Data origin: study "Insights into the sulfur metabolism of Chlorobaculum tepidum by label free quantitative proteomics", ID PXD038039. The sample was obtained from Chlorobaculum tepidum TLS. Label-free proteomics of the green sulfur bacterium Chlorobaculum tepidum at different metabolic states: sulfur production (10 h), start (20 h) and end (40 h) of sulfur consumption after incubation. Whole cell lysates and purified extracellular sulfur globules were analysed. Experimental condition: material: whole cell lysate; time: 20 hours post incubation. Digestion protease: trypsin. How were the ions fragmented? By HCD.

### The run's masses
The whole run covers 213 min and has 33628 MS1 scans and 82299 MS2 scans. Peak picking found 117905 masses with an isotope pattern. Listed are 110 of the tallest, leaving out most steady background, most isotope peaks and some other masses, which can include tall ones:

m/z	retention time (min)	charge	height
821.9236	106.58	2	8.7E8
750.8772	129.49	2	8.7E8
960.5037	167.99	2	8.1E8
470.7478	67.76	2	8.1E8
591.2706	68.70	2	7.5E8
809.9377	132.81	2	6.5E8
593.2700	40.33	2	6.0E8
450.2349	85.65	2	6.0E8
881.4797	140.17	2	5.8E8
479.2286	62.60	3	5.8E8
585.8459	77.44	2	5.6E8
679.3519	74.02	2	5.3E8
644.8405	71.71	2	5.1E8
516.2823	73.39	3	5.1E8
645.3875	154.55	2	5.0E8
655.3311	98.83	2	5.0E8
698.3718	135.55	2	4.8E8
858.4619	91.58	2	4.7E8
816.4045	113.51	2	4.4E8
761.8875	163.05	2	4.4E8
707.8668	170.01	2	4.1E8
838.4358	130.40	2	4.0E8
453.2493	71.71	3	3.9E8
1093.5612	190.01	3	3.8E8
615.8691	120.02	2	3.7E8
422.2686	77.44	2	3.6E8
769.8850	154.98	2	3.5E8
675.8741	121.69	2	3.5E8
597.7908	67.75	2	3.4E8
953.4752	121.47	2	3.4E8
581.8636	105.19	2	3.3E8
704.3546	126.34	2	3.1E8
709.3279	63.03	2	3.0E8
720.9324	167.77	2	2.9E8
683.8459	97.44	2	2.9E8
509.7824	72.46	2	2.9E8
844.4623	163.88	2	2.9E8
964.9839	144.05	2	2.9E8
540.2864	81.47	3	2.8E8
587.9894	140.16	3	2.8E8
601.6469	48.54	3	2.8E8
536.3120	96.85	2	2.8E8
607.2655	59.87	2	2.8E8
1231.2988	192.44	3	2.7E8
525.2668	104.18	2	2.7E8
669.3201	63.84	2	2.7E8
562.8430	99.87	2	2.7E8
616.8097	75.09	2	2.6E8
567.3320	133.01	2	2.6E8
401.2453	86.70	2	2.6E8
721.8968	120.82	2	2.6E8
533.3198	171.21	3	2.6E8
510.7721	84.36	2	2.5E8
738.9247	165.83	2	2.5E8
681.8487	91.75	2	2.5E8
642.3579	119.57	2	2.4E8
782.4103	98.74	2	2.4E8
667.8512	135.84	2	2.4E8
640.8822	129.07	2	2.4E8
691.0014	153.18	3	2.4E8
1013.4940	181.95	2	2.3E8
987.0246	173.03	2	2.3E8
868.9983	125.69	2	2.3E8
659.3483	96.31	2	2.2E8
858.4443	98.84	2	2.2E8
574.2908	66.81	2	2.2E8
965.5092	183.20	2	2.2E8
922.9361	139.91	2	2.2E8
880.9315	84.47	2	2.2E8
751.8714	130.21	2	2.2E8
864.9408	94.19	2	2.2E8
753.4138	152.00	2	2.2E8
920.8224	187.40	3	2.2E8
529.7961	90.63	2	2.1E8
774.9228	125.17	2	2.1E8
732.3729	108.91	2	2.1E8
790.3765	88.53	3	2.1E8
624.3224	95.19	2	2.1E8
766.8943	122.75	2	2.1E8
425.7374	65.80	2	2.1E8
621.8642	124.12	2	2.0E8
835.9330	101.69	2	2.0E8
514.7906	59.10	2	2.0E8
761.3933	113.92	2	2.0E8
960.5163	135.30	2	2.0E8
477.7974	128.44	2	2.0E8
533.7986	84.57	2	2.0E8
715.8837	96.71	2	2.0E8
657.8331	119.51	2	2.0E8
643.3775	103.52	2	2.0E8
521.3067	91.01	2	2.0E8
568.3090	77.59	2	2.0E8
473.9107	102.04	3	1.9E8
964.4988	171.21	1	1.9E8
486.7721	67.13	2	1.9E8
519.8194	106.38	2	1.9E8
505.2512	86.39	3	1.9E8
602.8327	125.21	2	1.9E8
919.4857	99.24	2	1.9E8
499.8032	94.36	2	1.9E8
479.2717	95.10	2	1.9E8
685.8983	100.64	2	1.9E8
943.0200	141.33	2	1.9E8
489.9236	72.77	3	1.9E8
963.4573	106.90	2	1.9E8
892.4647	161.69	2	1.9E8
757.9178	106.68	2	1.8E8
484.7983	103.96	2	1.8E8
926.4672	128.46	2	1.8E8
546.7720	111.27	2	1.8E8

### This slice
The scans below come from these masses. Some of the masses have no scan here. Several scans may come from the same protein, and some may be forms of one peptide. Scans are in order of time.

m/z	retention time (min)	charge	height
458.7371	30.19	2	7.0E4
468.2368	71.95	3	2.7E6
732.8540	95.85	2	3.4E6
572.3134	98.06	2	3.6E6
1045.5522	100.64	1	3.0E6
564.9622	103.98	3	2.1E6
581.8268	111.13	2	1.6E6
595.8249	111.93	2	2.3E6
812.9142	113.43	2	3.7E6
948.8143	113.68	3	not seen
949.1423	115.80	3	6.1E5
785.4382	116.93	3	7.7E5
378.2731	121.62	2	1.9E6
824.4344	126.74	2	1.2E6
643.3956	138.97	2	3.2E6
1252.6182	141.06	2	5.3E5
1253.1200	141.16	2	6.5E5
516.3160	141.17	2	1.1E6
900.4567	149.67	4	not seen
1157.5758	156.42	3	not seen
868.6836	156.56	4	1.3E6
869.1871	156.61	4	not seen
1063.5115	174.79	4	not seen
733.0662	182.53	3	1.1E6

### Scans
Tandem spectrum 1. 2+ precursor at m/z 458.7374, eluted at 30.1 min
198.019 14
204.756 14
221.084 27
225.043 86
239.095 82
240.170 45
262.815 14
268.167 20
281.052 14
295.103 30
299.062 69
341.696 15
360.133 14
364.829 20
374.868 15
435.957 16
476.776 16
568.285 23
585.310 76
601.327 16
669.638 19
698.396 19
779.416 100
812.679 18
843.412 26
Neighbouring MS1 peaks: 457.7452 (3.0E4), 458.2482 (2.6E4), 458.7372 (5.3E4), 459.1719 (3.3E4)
Possible sequences: none found

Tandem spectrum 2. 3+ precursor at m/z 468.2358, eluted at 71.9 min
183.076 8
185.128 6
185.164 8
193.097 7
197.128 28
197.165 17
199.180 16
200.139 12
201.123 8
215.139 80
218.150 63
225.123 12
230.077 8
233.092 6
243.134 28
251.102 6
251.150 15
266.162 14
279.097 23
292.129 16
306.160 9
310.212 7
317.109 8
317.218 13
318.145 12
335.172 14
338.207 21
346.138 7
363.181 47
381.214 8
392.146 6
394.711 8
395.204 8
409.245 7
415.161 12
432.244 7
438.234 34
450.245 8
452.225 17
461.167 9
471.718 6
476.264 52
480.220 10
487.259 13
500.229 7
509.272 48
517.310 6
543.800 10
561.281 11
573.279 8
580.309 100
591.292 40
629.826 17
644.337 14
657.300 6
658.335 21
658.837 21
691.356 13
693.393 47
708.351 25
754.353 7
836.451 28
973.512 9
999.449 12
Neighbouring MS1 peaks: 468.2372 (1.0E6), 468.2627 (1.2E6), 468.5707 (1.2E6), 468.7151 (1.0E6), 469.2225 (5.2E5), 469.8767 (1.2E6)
Possible sequences: {"SGGDLHKFEDVAK": "99%"}
Protein: Multidrug resistance protein, AcrB/AcrD family (CT1287, Q8KCX0)
Peak identities:
y2 +AK: 218.150
y3 +V: 317.218
y4 +D: 432.244
y5 +E: 561.281
y6 +F: 708.351
y7 +K: 836.451
y8 +H: 973.512
y8++: 487.259
y9++ +L: 543.800
y11++ +GD: 629.826
y12++ +G: 658.335
b4: 317.109
y2-H2O: 200.139
y2-NH3: 201.123
y12++ isotope: 658.837
Likely interfering peptide: ELIAAGYAK, 2+, precursor 468.26. Ions: b2 243.134, y3 381.214, y4 438.234, y5 509.272, y6 580.309, y7 693.393

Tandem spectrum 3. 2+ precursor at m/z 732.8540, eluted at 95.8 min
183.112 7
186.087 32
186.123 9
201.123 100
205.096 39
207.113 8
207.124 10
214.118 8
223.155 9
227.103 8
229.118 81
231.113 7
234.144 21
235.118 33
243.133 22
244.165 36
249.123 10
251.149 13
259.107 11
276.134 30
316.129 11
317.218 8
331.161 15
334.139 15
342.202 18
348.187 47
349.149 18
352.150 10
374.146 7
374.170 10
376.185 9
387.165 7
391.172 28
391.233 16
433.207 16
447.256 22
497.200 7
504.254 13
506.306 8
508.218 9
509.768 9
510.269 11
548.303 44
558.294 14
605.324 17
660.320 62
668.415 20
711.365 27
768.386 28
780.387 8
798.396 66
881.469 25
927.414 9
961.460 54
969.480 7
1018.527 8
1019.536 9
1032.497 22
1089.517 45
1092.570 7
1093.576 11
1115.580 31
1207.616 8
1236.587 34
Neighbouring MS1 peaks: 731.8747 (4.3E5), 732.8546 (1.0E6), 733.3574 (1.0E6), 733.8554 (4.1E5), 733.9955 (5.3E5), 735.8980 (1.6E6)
Possible sequences: {"VEFGAYSYTVNSK": "99%"}
Protein: Multidrug resistance protein, AcrB/AcrD family (CT1287, Q8KCX0)
Peak identities:
y2 +SK: 234.144
y3 +N: 348.187
y4 +V: 447.256
y5 +T: 548.303
y6 +Y: 711.365
y7 +S: 798.396
y8 +Y: 961.460
y9 +A: 1032.497
y10 +G: 1089.517
y11 +F: 1236.587
b2 +VE: 229.118
b3 +F: 376.185
b4 +G: 433.207
y3-NH3: 331.161
y7-H2O: 780.387
a2: 201.123
int(VN-CO): 186.123
int(FG): 205.096
int(VN): 214.118
int(FGA): 276.134
int(EFG-H2O): 316.129
int(EFG): 334.139
int(SYT): 352.150

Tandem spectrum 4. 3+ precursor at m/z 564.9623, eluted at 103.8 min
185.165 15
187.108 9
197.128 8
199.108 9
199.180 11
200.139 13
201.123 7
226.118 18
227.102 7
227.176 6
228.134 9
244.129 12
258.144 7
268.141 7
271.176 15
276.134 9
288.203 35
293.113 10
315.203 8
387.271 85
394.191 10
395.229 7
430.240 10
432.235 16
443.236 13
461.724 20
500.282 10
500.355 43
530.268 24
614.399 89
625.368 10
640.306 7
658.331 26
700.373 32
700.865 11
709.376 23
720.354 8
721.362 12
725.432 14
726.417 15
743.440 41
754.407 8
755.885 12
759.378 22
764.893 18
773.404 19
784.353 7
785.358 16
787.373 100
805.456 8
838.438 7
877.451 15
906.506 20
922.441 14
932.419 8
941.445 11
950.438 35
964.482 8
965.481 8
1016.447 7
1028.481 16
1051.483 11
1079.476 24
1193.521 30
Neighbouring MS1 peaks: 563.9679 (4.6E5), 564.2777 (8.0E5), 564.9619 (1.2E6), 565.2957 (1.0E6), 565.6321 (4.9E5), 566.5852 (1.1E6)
Possible sequences: {"FQRPEEYENIVIR": "99%"}
Protein: Multidrug resistance protein, AcrB/AcrD family (CT1287, Q8KCX0)
Peak identities:
y2 +IR: 288.203
y3 +V: 387.271
y4 +I: 500.355
y5 +N: 614.399
y6 +E: 743.440
y7 +Y: 906.506
y11++: 709.376
y12++ +Q: 773.404
b2 +FQ: 276.134
b3 +R: 432.235
b5 +PE: 658.331
b6 +E: 787.373
b6++: 394.191
b7 +Y: 950.438
b8 +E: 1079.476
b9 +N: 1193.521
y2-NH3: 271.176
y6-H2O: 725.432
y6-NH3: 726.417
y11-H2O++: 700.373
y11-NH3++: 700.865
y12-NH3++: 764.893
b7-H2O: 932.419
a6: 759.378
a7: 922.441
a8: 1051.483
int(PE-CO): 199.108
int(NI-CO): 200.139
int(PE): 227.102
int(NI): 228.134
int(EY): 293.113

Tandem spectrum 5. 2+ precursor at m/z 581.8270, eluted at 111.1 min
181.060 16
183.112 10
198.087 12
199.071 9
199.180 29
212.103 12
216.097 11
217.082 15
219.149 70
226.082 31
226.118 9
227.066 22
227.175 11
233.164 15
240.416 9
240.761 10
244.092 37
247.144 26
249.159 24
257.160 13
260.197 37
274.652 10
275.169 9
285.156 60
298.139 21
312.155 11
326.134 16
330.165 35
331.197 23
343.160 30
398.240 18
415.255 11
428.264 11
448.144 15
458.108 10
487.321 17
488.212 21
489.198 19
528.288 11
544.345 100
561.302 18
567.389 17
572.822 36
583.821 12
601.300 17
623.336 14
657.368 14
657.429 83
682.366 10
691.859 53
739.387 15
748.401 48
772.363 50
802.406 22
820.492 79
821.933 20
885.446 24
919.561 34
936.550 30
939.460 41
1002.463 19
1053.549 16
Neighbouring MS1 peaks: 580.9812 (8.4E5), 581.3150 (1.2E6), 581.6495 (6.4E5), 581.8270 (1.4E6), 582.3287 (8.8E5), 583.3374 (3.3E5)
Possible sequences: {"QDVYIGNIIK": "99%"}
Protein: Type-4 uracil-DNA glycosylase (CT0206, Q8KFW4)
Peak identities:
y2 +IK: 260.197
y4 +NI: 487.321
y5 +G: 544.345
y6 +I: 657.429
y7 +Y: 820.492
y8 +V: 919.561
b2 +QD: 244.092
b3 +V: 343.160
b2-H2O: 226.082
b2-NH3: 227.066
b3-NH3: 326.134
b4-H2O: 488.212
b4-NH3: 489.198
b5-H2O: 601.300
b7-H2O: 772.363
b8-H2O: 885.446
a2: 216.097
precursor-H2O++: 572.822
int(II-CO): 199.180
int(II): 227.175
int(IGN): 285.156
int(IGNI): 398.240

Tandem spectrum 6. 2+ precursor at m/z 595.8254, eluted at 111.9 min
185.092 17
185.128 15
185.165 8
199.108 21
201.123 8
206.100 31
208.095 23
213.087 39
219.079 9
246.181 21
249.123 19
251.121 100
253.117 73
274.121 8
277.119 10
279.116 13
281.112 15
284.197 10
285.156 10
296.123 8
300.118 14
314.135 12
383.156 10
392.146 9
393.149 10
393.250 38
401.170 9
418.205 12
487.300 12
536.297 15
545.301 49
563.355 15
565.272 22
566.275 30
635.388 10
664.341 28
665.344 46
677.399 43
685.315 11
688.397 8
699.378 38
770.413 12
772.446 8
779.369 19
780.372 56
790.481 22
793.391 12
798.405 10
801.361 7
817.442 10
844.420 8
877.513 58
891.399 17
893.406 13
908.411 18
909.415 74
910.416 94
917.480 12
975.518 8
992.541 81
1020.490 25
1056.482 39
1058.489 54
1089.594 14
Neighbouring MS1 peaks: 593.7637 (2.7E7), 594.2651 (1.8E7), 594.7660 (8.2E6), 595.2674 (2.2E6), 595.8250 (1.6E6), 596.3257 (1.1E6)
Possible sequences: {"TPDSLNGIFVK": "99%"}
Protein: Multidrug resistance protein, AcrB/AcrD family (CT1287, Q8KCX0)
Peak identities:
y2 +VK: 246.181
y3 +F: 393.250
y5 +GI: 563.355
y6 +N: 677.399
y7 +L: 790.481
y8 +S: 877.513
y9 +D: 992.541
y10 +P: 1089.594
y10++: 545.301
b2 +TP: 199.108
b3 +D: 314.135
b4 +S: 401.170
b7 +LNG: 685.315
b8 +I: 798.405
y9-NH3: 975.518
y10-H2O++: 536.297
b3-H2O: 296.123
b4-H2O: 383.156
int(LNG): 285.156
int(PDS): 300.118

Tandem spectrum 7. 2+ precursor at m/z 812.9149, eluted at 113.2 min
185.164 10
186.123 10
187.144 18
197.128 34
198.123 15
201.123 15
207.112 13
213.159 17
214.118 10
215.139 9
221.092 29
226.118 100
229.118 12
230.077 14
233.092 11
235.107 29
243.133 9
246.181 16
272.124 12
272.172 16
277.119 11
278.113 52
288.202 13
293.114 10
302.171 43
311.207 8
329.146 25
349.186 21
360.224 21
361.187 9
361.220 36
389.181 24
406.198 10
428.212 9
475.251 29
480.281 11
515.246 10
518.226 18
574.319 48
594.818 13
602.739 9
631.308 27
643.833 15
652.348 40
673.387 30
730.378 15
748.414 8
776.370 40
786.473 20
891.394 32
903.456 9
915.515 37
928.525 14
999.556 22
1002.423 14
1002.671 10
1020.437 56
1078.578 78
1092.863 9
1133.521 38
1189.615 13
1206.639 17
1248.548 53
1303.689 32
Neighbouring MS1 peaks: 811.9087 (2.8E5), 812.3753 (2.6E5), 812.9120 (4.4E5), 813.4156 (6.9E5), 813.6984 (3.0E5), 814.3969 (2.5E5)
Possible sequences: {"ASYPQYELVVDNVK": "99%"}
Protein: Multidrug resistance protein, AcrB/AcrD family (CT1287, Q8KCX0)
Peak identities:
y2 +VK: 246.181
y3 +N: 360.224
y4 +D: 475.251
y5 +V: 574.319
y6 +V: 673.387
y7 +L: 786.473
y8 +E: 915.515
y9 +Y: 1078.578
y10 +Q: 1206.639
y11 +P: 1303.689
y11++: 652.348
y10-NH3: 1189.615
y10-H2O++: 594.818
y11-NH3++: 643.833
int(VDN): 329.146
int(YPQ): 389.181
int(YEL): 406.198
int(VVDN): 428.212
int(PQYE): 518.226
int(PQYEL): 631.308
int(PQYELV): 730.378
Likely interfering peptide: YGGVDIEDNWDSVR, 2+, precursor 812.86. Ions: b2 221.092, b3 278.113, y3 361.220, y6 776.370, y7 891.394, y8 1020.437, y9 1133.521, y10 1248.548

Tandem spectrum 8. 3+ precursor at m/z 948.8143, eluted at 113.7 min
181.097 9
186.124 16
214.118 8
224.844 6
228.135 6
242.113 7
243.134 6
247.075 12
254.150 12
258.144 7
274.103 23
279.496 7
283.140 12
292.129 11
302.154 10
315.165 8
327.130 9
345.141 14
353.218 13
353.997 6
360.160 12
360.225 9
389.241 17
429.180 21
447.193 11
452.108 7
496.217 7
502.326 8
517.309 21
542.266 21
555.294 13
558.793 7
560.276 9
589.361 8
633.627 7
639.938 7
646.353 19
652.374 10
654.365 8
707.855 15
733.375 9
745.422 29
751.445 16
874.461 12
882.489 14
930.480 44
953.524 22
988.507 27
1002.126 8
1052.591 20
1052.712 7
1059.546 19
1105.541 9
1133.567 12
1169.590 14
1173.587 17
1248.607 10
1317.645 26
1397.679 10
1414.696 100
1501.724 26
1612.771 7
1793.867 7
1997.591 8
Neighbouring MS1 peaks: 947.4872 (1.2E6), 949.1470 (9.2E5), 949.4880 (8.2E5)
Possible sequences: {"VNGKPGVVMAVYQSPGSNANEVETQLR": "99%"}
Protein: Multidrug resistance protein, AcrB/AcrD family (CT1287, Q8KCX0)
Peak identities:
y4: 517.309
y5 +E: 646.353
y6 +V: 745.422
y7 +E: 874.461
y8 +N: 988.507
y9 +A: 1059.546
y10 +N: 1173.587
y12 +GS: 1317.645
y13 +P: 1414.696
y13++: 707.855
y14 +S: 1501.724
b2 +VN: 214.118
b7: 652.374
b8 +V: 751.445
b9 +M: 882.489
b10 +A: 953.524
b11 +V: 1052.591
y5-NH3++: 315.165
y13-NH3: 1397.679
y15-NH3: 1612.771
a2: 186.124
int(SPG): 242.113
int(PGV): 254.150
int(YQ): 292.129
int(VMA): 302.154
int(PGVV): 353.218
int(PGVVMA): 555.294

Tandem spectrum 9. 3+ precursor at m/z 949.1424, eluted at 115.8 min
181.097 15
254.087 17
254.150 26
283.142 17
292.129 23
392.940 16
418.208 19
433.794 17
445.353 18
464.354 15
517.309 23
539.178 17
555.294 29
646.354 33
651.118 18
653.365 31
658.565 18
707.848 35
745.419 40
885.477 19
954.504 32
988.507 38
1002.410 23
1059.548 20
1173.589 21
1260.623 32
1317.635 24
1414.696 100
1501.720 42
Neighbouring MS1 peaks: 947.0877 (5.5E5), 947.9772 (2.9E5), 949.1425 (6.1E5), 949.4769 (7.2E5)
Relative to scan 8, the neutral mass is about 0.98 Da heavier. Shared peaks include scan 8's y6, y8, y9, y10, y12, y13, y13++ and y14. Moved by the same mass: scan 8's b7 to 653.365, b10 to 954.504.
Possible sequences: {"VN(+0.98)GKPGVVMAVYQSPGSNANEVETQLR": "90%"}
Protein: Multidrug resistance protein, AcrB/AcrD family (CT1287, Q8KCX0)
Peak identities:
y4: 517.309
y5 +E: 646.354
y6 +V: 745.419
y8 +NE: 988.507
y9 +A: 1059.548
y10 +N: 1173.589
y11 +S: 1260.623
y12 +G: 1317.635
y13 +P: 1414.696
y13++: 707.848
y14 +S: 1501.720
b7: 653.365
b10 +VMA: 954.504
int(PGV): 254.150
int(YQ): 292.129
int(PGVVMA): 555.294

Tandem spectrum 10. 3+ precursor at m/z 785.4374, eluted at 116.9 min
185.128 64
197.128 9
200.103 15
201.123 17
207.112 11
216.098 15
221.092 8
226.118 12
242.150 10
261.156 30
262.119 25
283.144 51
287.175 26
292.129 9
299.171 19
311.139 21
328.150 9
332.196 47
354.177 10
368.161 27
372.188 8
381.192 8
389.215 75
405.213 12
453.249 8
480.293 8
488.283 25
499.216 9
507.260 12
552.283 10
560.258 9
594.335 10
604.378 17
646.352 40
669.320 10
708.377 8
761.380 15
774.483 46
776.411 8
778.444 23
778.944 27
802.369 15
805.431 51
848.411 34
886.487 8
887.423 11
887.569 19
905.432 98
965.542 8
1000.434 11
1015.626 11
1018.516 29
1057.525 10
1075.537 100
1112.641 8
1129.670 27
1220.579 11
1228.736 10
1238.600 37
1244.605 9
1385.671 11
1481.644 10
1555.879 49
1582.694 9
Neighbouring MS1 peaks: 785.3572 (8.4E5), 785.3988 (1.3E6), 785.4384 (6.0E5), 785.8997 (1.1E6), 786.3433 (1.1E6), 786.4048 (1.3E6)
Possible sequences: {"VAQATSQLPTEVNQIGISTIKR": "90%"}
Protein: Multidrug resistance protein, AcrB/AcrD family (CT1287, Q8KCX0)
Peak identities:
y5: 604.378
y7 +GI: 774.483
y8 +I: 887.569
y9 +Q: 1015.626
y10 +N: 1129.670
y11 +V: 1228.736
y14 +PTE: 1555.879
y14++: 778.444
b3 +VAQ: 299.171
y10-NH3: 1112.641
b5-H2O: 453.249
b7-NH3: 669.320
y14++ isotope: 778.944
Likely interfering peptide: ALFYGLGSDGTVGANK, 2+, precursor 785.40. Ions: b2 185.128, y2 261.156, b3 332.196, y4 389.215, y5 488.283, b5 552.283, y7 646.352, y8 761.380, y9 848.411, y10 905.432, y11 1018.516, y12 1075.537, b13 1238.600, y14 1385.671

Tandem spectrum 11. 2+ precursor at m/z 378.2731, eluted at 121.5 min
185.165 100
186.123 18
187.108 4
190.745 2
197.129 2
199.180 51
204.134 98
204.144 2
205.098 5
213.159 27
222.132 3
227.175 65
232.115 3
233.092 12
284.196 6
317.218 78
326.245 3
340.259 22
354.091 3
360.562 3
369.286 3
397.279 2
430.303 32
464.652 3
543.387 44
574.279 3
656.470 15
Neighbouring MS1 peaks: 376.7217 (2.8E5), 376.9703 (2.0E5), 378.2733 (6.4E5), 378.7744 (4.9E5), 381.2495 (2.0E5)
Possible sequences: {"VLLLLGK": "99%"}
Protein: Type-4 uracil-DNA glycosylase (CT0206, Q8KFW4)
Peak identities:
y2 +GK: 204.134
y3 +L: 317.218
y4 +L: 430.303
y5 +L: 543.387
y6 +L: 656.470
b2 +VL: 213.159
b3 +L: 326.245
y2-H2O: 186.123
y2-NH3: 187.108
a2: 185.165
int(LL-CO): 199.180
int(LL): 227.175
int(LLG): 284.196
int(LLL): 340.259
int(LLLG): 397.279

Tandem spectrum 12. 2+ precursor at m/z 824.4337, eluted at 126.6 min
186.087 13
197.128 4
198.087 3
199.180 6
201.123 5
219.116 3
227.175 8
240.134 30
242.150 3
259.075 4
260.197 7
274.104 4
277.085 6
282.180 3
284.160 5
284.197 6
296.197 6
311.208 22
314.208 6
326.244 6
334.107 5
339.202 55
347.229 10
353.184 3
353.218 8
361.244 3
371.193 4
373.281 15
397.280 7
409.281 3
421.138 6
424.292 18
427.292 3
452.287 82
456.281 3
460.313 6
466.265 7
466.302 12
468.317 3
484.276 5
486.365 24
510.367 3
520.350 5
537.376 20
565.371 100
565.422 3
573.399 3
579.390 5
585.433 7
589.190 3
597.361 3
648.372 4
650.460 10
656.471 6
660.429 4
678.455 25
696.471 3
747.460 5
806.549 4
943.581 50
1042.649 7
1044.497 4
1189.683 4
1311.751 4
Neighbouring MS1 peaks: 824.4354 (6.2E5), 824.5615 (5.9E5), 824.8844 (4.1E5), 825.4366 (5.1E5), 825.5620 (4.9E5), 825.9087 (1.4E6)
Possible sequences: {"NASGEM(+15.99)VPVSSIISLK": "99%"}
Protein: Multidrug resistance protein, AcrB/AcrD family (CT1287, Q8KCX0)
Peak identities:
y2 +LK: 260.197
y3 +S: 347.229
y4 +I: 460.313
y5 +I: 573.399
y6 +S: 660.429
y7 +S: 747.460
y9 +PV: 943.581
y10 +V: 1042.649
y11 +M(+15.99): 1189.683
b2 +NA: 186.087
y13-CH4SO: 1311.751
b6-NH3: 589.190

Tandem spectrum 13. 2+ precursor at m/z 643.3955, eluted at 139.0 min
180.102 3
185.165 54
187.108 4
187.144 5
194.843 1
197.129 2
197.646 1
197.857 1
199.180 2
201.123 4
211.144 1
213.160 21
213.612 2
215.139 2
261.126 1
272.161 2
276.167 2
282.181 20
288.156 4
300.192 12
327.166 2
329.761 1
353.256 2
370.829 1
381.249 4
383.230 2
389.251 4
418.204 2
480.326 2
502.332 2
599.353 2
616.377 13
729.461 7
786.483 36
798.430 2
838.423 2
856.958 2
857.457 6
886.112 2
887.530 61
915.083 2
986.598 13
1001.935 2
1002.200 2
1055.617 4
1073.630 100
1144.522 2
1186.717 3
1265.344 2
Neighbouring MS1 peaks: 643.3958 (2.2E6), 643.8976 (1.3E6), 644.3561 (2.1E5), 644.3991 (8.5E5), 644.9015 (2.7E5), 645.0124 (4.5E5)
Possible sequences: {"VISVTGINILTR": "99%"}
Protein: Multidrug resistance protein, AcrB/AcrD family (CT1287, Q8KCX0)
Peak identities:
y2 +TR: 276.167
y3 +L: 389.251
y4 +I: 502.332
y5 +N: 616.377
y6 +I: 729.461
y7 +G: 786.483
y8 +T: 887.530
y9 +V: 986.598
y10 +S: 1073.630
y11 +I: 1186.717
b2 +VI: 213.160
b3 +S: 300.192
y5-NH3: 599.353
y10-H2O: 1055.617
b3-H2O: 282.181
b4-H2O: 381.249
a2: 185.165
int(SV): 187.108
int(LT-CO): 187.144
int(LT-H2O): 197.129
int(IS): 201.123
int(LT): 215.139
int(TGI): 272.161
int(SVT): 288.156

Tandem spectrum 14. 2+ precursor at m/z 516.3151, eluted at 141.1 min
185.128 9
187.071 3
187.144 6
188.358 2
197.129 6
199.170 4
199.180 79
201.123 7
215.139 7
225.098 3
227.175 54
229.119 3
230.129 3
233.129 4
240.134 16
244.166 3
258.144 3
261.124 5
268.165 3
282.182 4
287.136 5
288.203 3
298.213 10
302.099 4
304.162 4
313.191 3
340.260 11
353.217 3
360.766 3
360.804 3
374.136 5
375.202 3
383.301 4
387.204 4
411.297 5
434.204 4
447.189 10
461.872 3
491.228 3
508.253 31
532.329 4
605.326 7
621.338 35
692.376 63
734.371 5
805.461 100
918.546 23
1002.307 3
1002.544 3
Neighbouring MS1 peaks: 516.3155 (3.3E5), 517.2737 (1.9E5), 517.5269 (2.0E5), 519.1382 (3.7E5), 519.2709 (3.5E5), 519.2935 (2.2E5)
Possible sequences: {"ILLAIGFER": "99%"}
Protein: Type-4 uracil-DNA glycosylase (CT0206, Q8KFW4)
Peak identities:
y2 +ER: 304.162
y4 +GF: 508.253
y5 +I: 621.338
y6 +A: 692.376
y7 +L: 805.461
y8 +L: 918.546
b2 +IL: 227.175
b3 +L: 340.260
b4 +A: 411.297
y2-NH3: 287.136
y3-NH3: 434.204
y4-NH3: 491.228
a2: 199.180
a4: 383.301
int(LA): 185.128
int(LLA): 298.213

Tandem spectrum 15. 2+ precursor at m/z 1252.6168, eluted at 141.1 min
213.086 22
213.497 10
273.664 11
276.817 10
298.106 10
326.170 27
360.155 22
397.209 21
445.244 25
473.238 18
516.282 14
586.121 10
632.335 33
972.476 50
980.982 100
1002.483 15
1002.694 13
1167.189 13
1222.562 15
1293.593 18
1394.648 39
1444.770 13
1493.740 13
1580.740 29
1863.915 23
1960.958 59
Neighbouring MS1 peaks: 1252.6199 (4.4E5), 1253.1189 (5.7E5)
Possible sequences: {"FPDIAPPSVSVTASYPGADAETVGR": "90%"}
Protein: Multidrug resistance protein, AcrB/AcrD family (CT1287, Q8KCX0)
Peak identities:
y6: 632.335
y10: 972.476
y12 +SY: 1222.562
y13 +A: 1293.593
y14 +T: 1394.648
y15 +V: 1493.740
y16 +S: 1580.740
y19 +PSV: 1863.915
y20 +P: 1960.958
y20++: 980.982
b3 +FPD: 360.155
b4 +I: 473.238
a4: 445.244
int(PD): 213.086
int(PDI): 326.170
int(PDIA): 397.209

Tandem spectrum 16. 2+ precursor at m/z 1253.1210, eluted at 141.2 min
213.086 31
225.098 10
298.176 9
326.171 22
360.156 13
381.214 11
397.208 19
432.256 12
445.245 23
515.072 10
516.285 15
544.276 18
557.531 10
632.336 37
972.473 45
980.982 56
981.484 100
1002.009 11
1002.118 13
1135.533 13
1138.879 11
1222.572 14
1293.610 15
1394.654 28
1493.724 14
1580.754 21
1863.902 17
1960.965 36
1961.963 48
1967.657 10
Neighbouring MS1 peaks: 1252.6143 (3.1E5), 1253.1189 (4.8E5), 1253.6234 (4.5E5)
Possible sequences: {"FPDIAPPSVSVTASYPGADAETVGR isolated at M+1": "99%"}
Protein: Multidrug resistance protein, AcrB/AcrD family (CT1287, Q8KCX0)
Peak identities:
y4: 432.256
y6 +AE: 632.336
y10: 972.473
y11 +Y: 1135.533
y12 +S: 1222.572
y13 +A: 1293.610
y14 +T: 1394.654
y15 +V: 1493.724
y16 +S: 1580.754
y19 +PSV: 1863.902
y20 +P: 1960.965
y20++: 980.982
b3 +FPD: 360.156
b5 +IA: 544.276
a5: 516.285
int(PD): 213.086
int(PDI): 326.171
int(PPSV): 381.214
int(PDIA): 397.208
y20++ isotope: 981.484
y20 isotope: 1961.963

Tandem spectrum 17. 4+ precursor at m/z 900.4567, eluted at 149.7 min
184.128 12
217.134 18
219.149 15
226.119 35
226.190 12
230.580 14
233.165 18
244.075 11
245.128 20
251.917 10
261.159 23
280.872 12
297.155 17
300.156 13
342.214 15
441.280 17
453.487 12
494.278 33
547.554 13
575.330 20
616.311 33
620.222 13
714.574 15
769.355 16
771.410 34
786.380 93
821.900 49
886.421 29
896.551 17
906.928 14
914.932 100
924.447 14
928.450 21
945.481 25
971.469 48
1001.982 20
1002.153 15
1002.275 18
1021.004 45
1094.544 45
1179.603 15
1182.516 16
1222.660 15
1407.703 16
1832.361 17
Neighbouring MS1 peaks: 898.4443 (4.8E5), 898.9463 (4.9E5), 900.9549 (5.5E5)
Possible sequences: {"KNVVFGEGNPQAGLFVIGEAPGADEDAQGRPFVGR": "90%"}
Protein: Type-4 uracil-DNA glycosylase (CT0206, Q8KFW4)
Peak identities:
y5: 575.330
y9++: 494.278
y11++ +ED: 616.311
y15++: 786.380
y16++ +A: 821.900
y17++ +E: 886.421
y18++ +G: 914.932
y19++ +I: 971.469
y20++ +V: 1021.004
y21++ +F: 1094.544
y23++ +GL: 1179.603
b3 +KNV: 342.214
b4 +V: 441.280
b9: 945.481
b2-NH3: 226.119
b9-NH3: 928.450
int(PF-CO): 217.134
int(LF-CO): 233.165
int(PF): 245.128
int(LF): 261.159
int(PQA): 297.155
int(IGE): 300.156

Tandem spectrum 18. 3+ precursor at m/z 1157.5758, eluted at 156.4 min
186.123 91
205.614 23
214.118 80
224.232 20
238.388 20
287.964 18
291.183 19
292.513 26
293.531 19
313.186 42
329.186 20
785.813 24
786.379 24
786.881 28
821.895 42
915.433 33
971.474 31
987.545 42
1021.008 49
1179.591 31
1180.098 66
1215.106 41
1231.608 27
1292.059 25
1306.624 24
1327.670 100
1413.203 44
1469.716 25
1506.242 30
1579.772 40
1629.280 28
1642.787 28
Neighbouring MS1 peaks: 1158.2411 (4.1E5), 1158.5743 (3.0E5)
Relative to scan 17, the neutral mass is about 128.09 Da lighter. Shared peaks include that scan's y15++, y16++, y19++, y20++ and y23++. Shifted by that mass: that scan's b3 to 214.118 (b2 here), b4 to 313.186 (b3 here).
Possible sequences: {"NVVFGEGNPQAGLFVIGEAPGADEDAQGRPFVGR": "90%"}
Protein: Type-4 uracil-DNA glycosylase (CT0206, Q8KFW4)
Peak identities:
y9: 987.545
y11 +ED: 1231.608
y15++: 786.379
y16 +A: 1642.787
y16++: 821.895
y19++ +IGE: 971.474
y20++ +V: 1021.008
y23++ +GLF: 1179.591
y24++ +A: 1215.106
y26++ +PQ: 1327.670
y28++ +GN: 1413.203
y30++ +GE: 1506.242
y31++ +F: 1579.772
y32++ +V: 1629.280
b2 +NV: 214.118
b3 +V: 313.186
a2: 186.123
y15++ isotope: 786.881
y23++ isotope: 1180.098

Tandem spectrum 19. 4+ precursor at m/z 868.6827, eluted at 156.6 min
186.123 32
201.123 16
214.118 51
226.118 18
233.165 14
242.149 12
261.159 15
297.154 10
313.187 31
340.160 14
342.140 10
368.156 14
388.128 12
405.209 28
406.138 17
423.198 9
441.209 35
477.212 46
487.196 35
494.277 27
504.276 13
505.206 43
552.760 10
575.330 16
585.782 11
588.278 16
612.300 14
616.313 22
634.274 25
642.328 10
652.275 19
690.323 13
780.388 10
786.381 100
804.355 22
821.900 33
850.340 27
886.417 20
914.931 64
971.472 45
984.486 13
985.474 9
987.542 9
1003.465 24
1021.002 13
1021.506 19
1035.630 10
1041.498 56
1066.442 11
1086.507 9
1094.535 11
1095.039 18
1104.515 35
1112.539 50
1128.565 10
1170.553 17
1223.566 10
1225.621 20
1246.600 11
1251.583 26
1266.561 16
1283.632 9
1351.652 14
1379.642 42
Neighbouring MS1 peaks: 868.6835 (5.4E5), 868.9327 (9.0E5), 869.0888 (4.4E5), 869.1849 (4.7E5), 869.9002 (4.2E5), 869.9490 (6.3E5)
Possible sequences: {"NVVFGEGNPQAGLFVIGEAPGADEDAQGRPFVGR isolated at M+1": "90%"}
Protein: Type-4 uracil-DNA glycosylase (CT0206, Q8KFW4)
Peak identities:
y5: 575.330
y9: 987.542
y9++: 494.277
y11++ +ED: 616.313
y15++: 786.381
y16++ +A: 821.900
y17++ +E: 886.417
y18++ +G: 914.931
y19++ +I: 971.472
y20++ +V: 1021.002
y21++ +F: 1094.535
y29+++: 985.474
b2 +NV: 214.118
b3 +V: 313.187
b12: 1170.553
b13 +L: 1283.632
a2: 186.123
int(APG): 226.118
int(AGL): 242.149
int(PQA): 297.154
int(NPQ): 340.160
y20++ isotope: 1021.506
y21++ isotope: 1095.039

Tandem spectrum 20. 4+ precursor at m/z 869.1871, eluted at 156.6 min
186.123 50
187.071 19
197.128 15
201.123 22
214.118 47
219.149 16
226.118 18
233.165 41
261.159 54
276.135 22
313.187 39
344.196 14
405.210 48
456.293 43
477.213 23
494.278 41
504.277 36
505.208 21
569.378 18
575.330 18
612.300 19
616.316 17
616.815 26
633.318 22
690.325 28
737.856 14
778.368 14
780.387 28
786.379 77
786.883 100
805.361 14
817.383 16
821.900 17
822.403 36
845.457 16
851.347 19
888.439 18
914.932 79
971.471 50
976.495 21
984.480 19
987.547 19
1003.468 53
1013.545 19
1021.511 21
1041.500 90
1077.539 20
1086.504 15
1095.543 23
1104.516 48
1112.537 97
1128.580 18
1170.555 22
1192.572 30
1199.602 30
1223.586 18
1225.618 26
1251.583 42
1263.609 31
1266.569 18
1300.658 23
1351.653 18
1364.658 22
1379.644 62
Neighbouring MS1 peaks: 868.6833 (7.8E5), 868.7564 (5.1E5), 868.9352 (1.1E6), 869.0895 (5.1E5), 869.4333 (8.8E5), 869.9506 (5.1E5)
Possible sequences: {"NVVFGEGNPQAGLFVIGEAPGADEDAQGRPFVGR isolated at M+3": "90%"}
Protein: Type-4 uracil-DNA glycosylase (CT0206, Q8KFW4)
Peak identities:
y5: 575.330
y9: 987.547
y9++: 494.278
y11++ +ED: 616.316
y14++ +GAD: 737.856
y15++ +P: 786.379
y16++ +A: 821.900
y18++ +GE: 914.932
y19++ +I: 971.471
b2 +NV: 214.118
b3 +V: 313.187
b8: 817.383
b12: 1170.555
a2: 186.123
int(APG): 226.118
int(PFV): 344.196
y11++ isotope: 616.815
y15++ isotope: 786.883
y16++ isotope: 822.403

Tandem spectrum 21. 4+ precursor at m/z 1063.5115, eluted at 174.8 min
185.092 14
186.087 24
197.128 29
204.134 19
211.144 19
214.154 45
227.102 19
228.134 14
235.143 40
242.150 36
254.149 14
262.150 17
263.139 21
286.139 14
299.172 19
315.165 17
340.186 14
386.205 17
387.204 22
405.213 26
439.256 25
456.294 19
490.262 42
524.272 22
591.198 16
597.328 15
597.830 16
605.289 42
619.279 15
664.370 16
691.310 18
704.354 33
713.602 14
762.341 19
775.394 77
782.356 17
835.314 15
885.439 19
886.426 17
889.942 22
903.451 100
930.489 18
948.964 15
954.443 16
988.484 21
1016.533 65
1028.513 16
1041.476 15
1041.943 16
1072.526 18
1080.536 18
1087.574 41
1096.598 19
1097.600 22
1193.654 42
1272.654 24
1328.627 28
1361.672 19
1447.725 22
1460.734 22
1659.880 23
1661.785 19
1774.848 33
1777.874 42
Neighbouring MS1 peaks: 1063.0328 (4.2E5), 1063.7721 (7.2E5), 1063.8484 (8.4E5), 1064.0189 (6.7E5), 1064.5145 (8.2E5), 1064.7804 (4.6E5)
Possible sequences: {"VYGPDAVDHFNLFNAISINAM(+15.99)PAPGYSTGQAIQAVDEVSR": "90%"}
Protein: Multidrug resistance protein, AcrB/AcrD family (CT1287, Q8KCX0)
Peak identities:
y2 +SR: 262.150
y4 +EV: 490.262
y5 +D: 605.289
y6 +V: 704.354
y7 +A: 775.394
y8 +Q: 903.451
y9 +I: 1016.533
y10 +A: 1087.574
y12 +GQ: 1272.654
y14 +ST: 1460.734
y17 +PGY: 1777.874
b2 +VY: 263.139
b12: 1328.627
y8-H2O: 885.439
y8-NH3: 886.426
a2: 235.143
int(NA): 186.087
int(IQ-CO): 214.154
int(NL): 228.134
int(IQ): 242.150
int(DAV): 286.139
int(NAI): 299.172
int(SIN): 315.165
int(NAIS): 386.205

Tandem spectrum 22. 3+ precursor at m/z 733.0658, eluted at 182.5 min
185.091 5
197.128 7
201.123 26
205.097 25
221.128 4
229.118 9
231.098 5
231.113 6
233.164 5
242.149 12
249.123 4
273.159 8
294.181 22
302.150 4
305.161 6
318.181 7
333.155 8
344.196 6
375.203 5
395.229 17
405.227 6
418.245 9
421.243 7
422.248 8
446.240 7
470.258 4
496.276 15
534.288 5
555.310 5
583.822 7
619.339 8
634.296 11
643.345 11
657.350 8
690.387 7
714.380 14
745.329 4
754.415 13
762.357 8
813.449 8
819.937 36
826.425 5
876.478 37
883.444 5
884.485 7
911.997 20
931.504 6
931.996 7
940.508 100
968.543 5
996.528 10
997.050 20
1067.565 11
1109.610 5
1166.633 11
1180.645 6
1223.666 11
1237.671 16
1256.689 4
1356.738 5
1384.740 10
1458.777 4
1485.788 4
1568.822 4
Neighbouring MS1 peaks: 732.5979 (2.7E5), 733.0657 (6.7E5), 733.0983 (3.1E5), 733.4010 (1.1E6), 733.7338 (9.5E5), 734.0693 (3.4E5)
Possible sequences: {"GFIGALMQRPEIAVAFTTFK": "99%"}
Protein: Multidrug resistance protein, AcrB/AcrD family (CT1287, Q8KCX0)
Peak identities:
y2 +FK: 294.181
y3 +T: 395.229
y4 +T: 496.276
y5 +F: 643.345
y6 +A: 714.380
y7 +V: 813.449
y8 +A: 884.485
y11 +PEI: 1223.666
y12++ +R: 690.387
y13++ +Q: 754.415
y14++ +M: 819.937
y15++ +L: 876.478
y16++ +A: 911.997
y17++ +G: 940.508
y18++ +I: 997.050
b2 +GF: 205.097
b3 +I: 318.181
b4 +G: 375.203
b5 +A: 446.240
b12++: 657.350
b13 +A: 1384.740
y17-H2O++: 931.504
y17-NH3++: 931.996
a5: 418.245
a13: 1356.738
int(FT-CO): 221.128
int(FT-H2O): 231.113
int(IGA): 242.149
int(FT): 249.123

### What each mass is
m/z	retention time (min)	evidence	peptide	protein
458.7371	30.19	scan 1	no label	-
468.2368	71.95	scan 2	SGGDLHKFEDVAK	Multidrug resistance protein, AcrB/AcrD family (Q8KCX0)
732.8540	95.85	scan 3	VEFGAYSYTVNSK	Multidrug resistance protein, AcrB/AcrD family (Q8KCX0)
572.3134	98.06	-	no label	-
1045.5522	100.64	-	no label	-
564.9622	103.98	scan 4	FQRPEEYENIVIR	Multidrug resistance protein, AcrB/AcrD family (Q8KCX0)
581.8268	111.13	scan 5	QDVYIGNIIK	Type-4 uracil-DNA glycosylase (Q8KFW4)
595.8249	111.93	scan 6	TPDSLNGIFVK	Multidrug resistance protein, AcrB/AcrD family (Q8KCX0)
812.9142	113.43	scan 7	ASYPQYELVVDNVK	Multidrug resistance protein, AcrB/AcrD family (Q8KCX0)
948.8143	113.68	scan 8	VNGKPGVVMAVYQSPGSNANEVETQLR	Multidrug resistance protein, AcrB/AcrD family (Q8KCX0)
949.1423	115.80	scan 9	VN(+0.98)GKPGVVMAVYQSPGSNANEVETQLR	Multidrug resistance protein, AcrB/AcrD family (Q8KCX0)
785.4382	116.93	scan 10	VAQATSQLPTEVNQIGISTIKR	Multidrug resistance protein, AcrB/AcrD family (Q8KCX0)
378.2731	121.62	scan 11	VLLLLGK	Type-4 uracil-DNA glycosylase (Q8KFW4)
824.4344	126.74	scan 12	NASGEM(+15.99)VPVSSIISLK	Multidrug resistance protein, AcrB/AcrD family (Q8KCX0)
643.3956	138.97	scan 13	VISVTGINILTR	Multidrug resistance protein, AcrB/AcrD family (Q8KCX0)
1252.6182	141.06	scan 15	FPDIAPPSVSVTASYPGADAETVGR	Multidrug resistance protein, AcrB/AcrD family (Q8KCX0)
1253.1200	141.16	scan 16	FPDIAPPSVSVTASYPGADAETVGR isolated at M+1	Multidrug resistance protein, AcrB/AcrD family (Q8KCX0)
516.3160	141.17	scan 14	ILLAIGFER	Type-4 uracil-DNA glycosylase (Q8KFW4)
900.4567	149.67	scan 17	KNVVFGEGNPQAGLFVIGEAPGADEDAQGRPFVGR	Type-4 uracil-DNA glycosylase (Q8KFW4)
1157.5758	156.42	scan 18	NVVFGEGNPQAGLFVIGEAPGADEDAQGRPFVGR	Type-4 uracil-DNA glycosylase (Q8KFW4)
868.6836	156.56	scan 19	NVVFGEGNPQAGLFVIGEAPGADEDAQGRPFVGR isolated at M+1	Type-4 uracil-DNA glycosylase (Q8KFW4)
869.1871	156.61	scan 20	NVVFGEGNPQAGLFVIGEAPGADEDAQGRPFVGR isolated at M+3	Type-4 uracil-DNA glycosylase (Q8KFW4)
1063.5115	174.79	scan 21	VYGPDAVDHFNLFNAISINAM(+15.99)PAPGYSTGQAIQAVDEVSR	Multidrug resistance protein, AcrB/AcrD family (Q8KCX0)
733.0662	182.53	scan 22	GFIGALMQRPEIAVAFTTFK	Multidrug resistance protein, AcrB/AcrD family (Q8KCX0)

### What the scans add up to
- Scans 2, 3, 4, 6, 7, 8, 9, 10, 12, 13, 15, 16, 21 and 22: 12 peptides of Multidrug resistance protein, AcrB/AcrD family (CT1287, Q8KCX0). These scans cover residues 35-59, 111-132, 238-250, 266-305, 611-622, 691-737, 784-810 and 812-851 of its 1063 residues.
- Scans 5, 11, 14, 17, 18, 19 and 20: 5 peptides of Type-4 uracil-DNA glycosylase (CT0206, Q8KFW4). These scans cover residues 45-79, 87-105 and 137-143 of its 208 residues.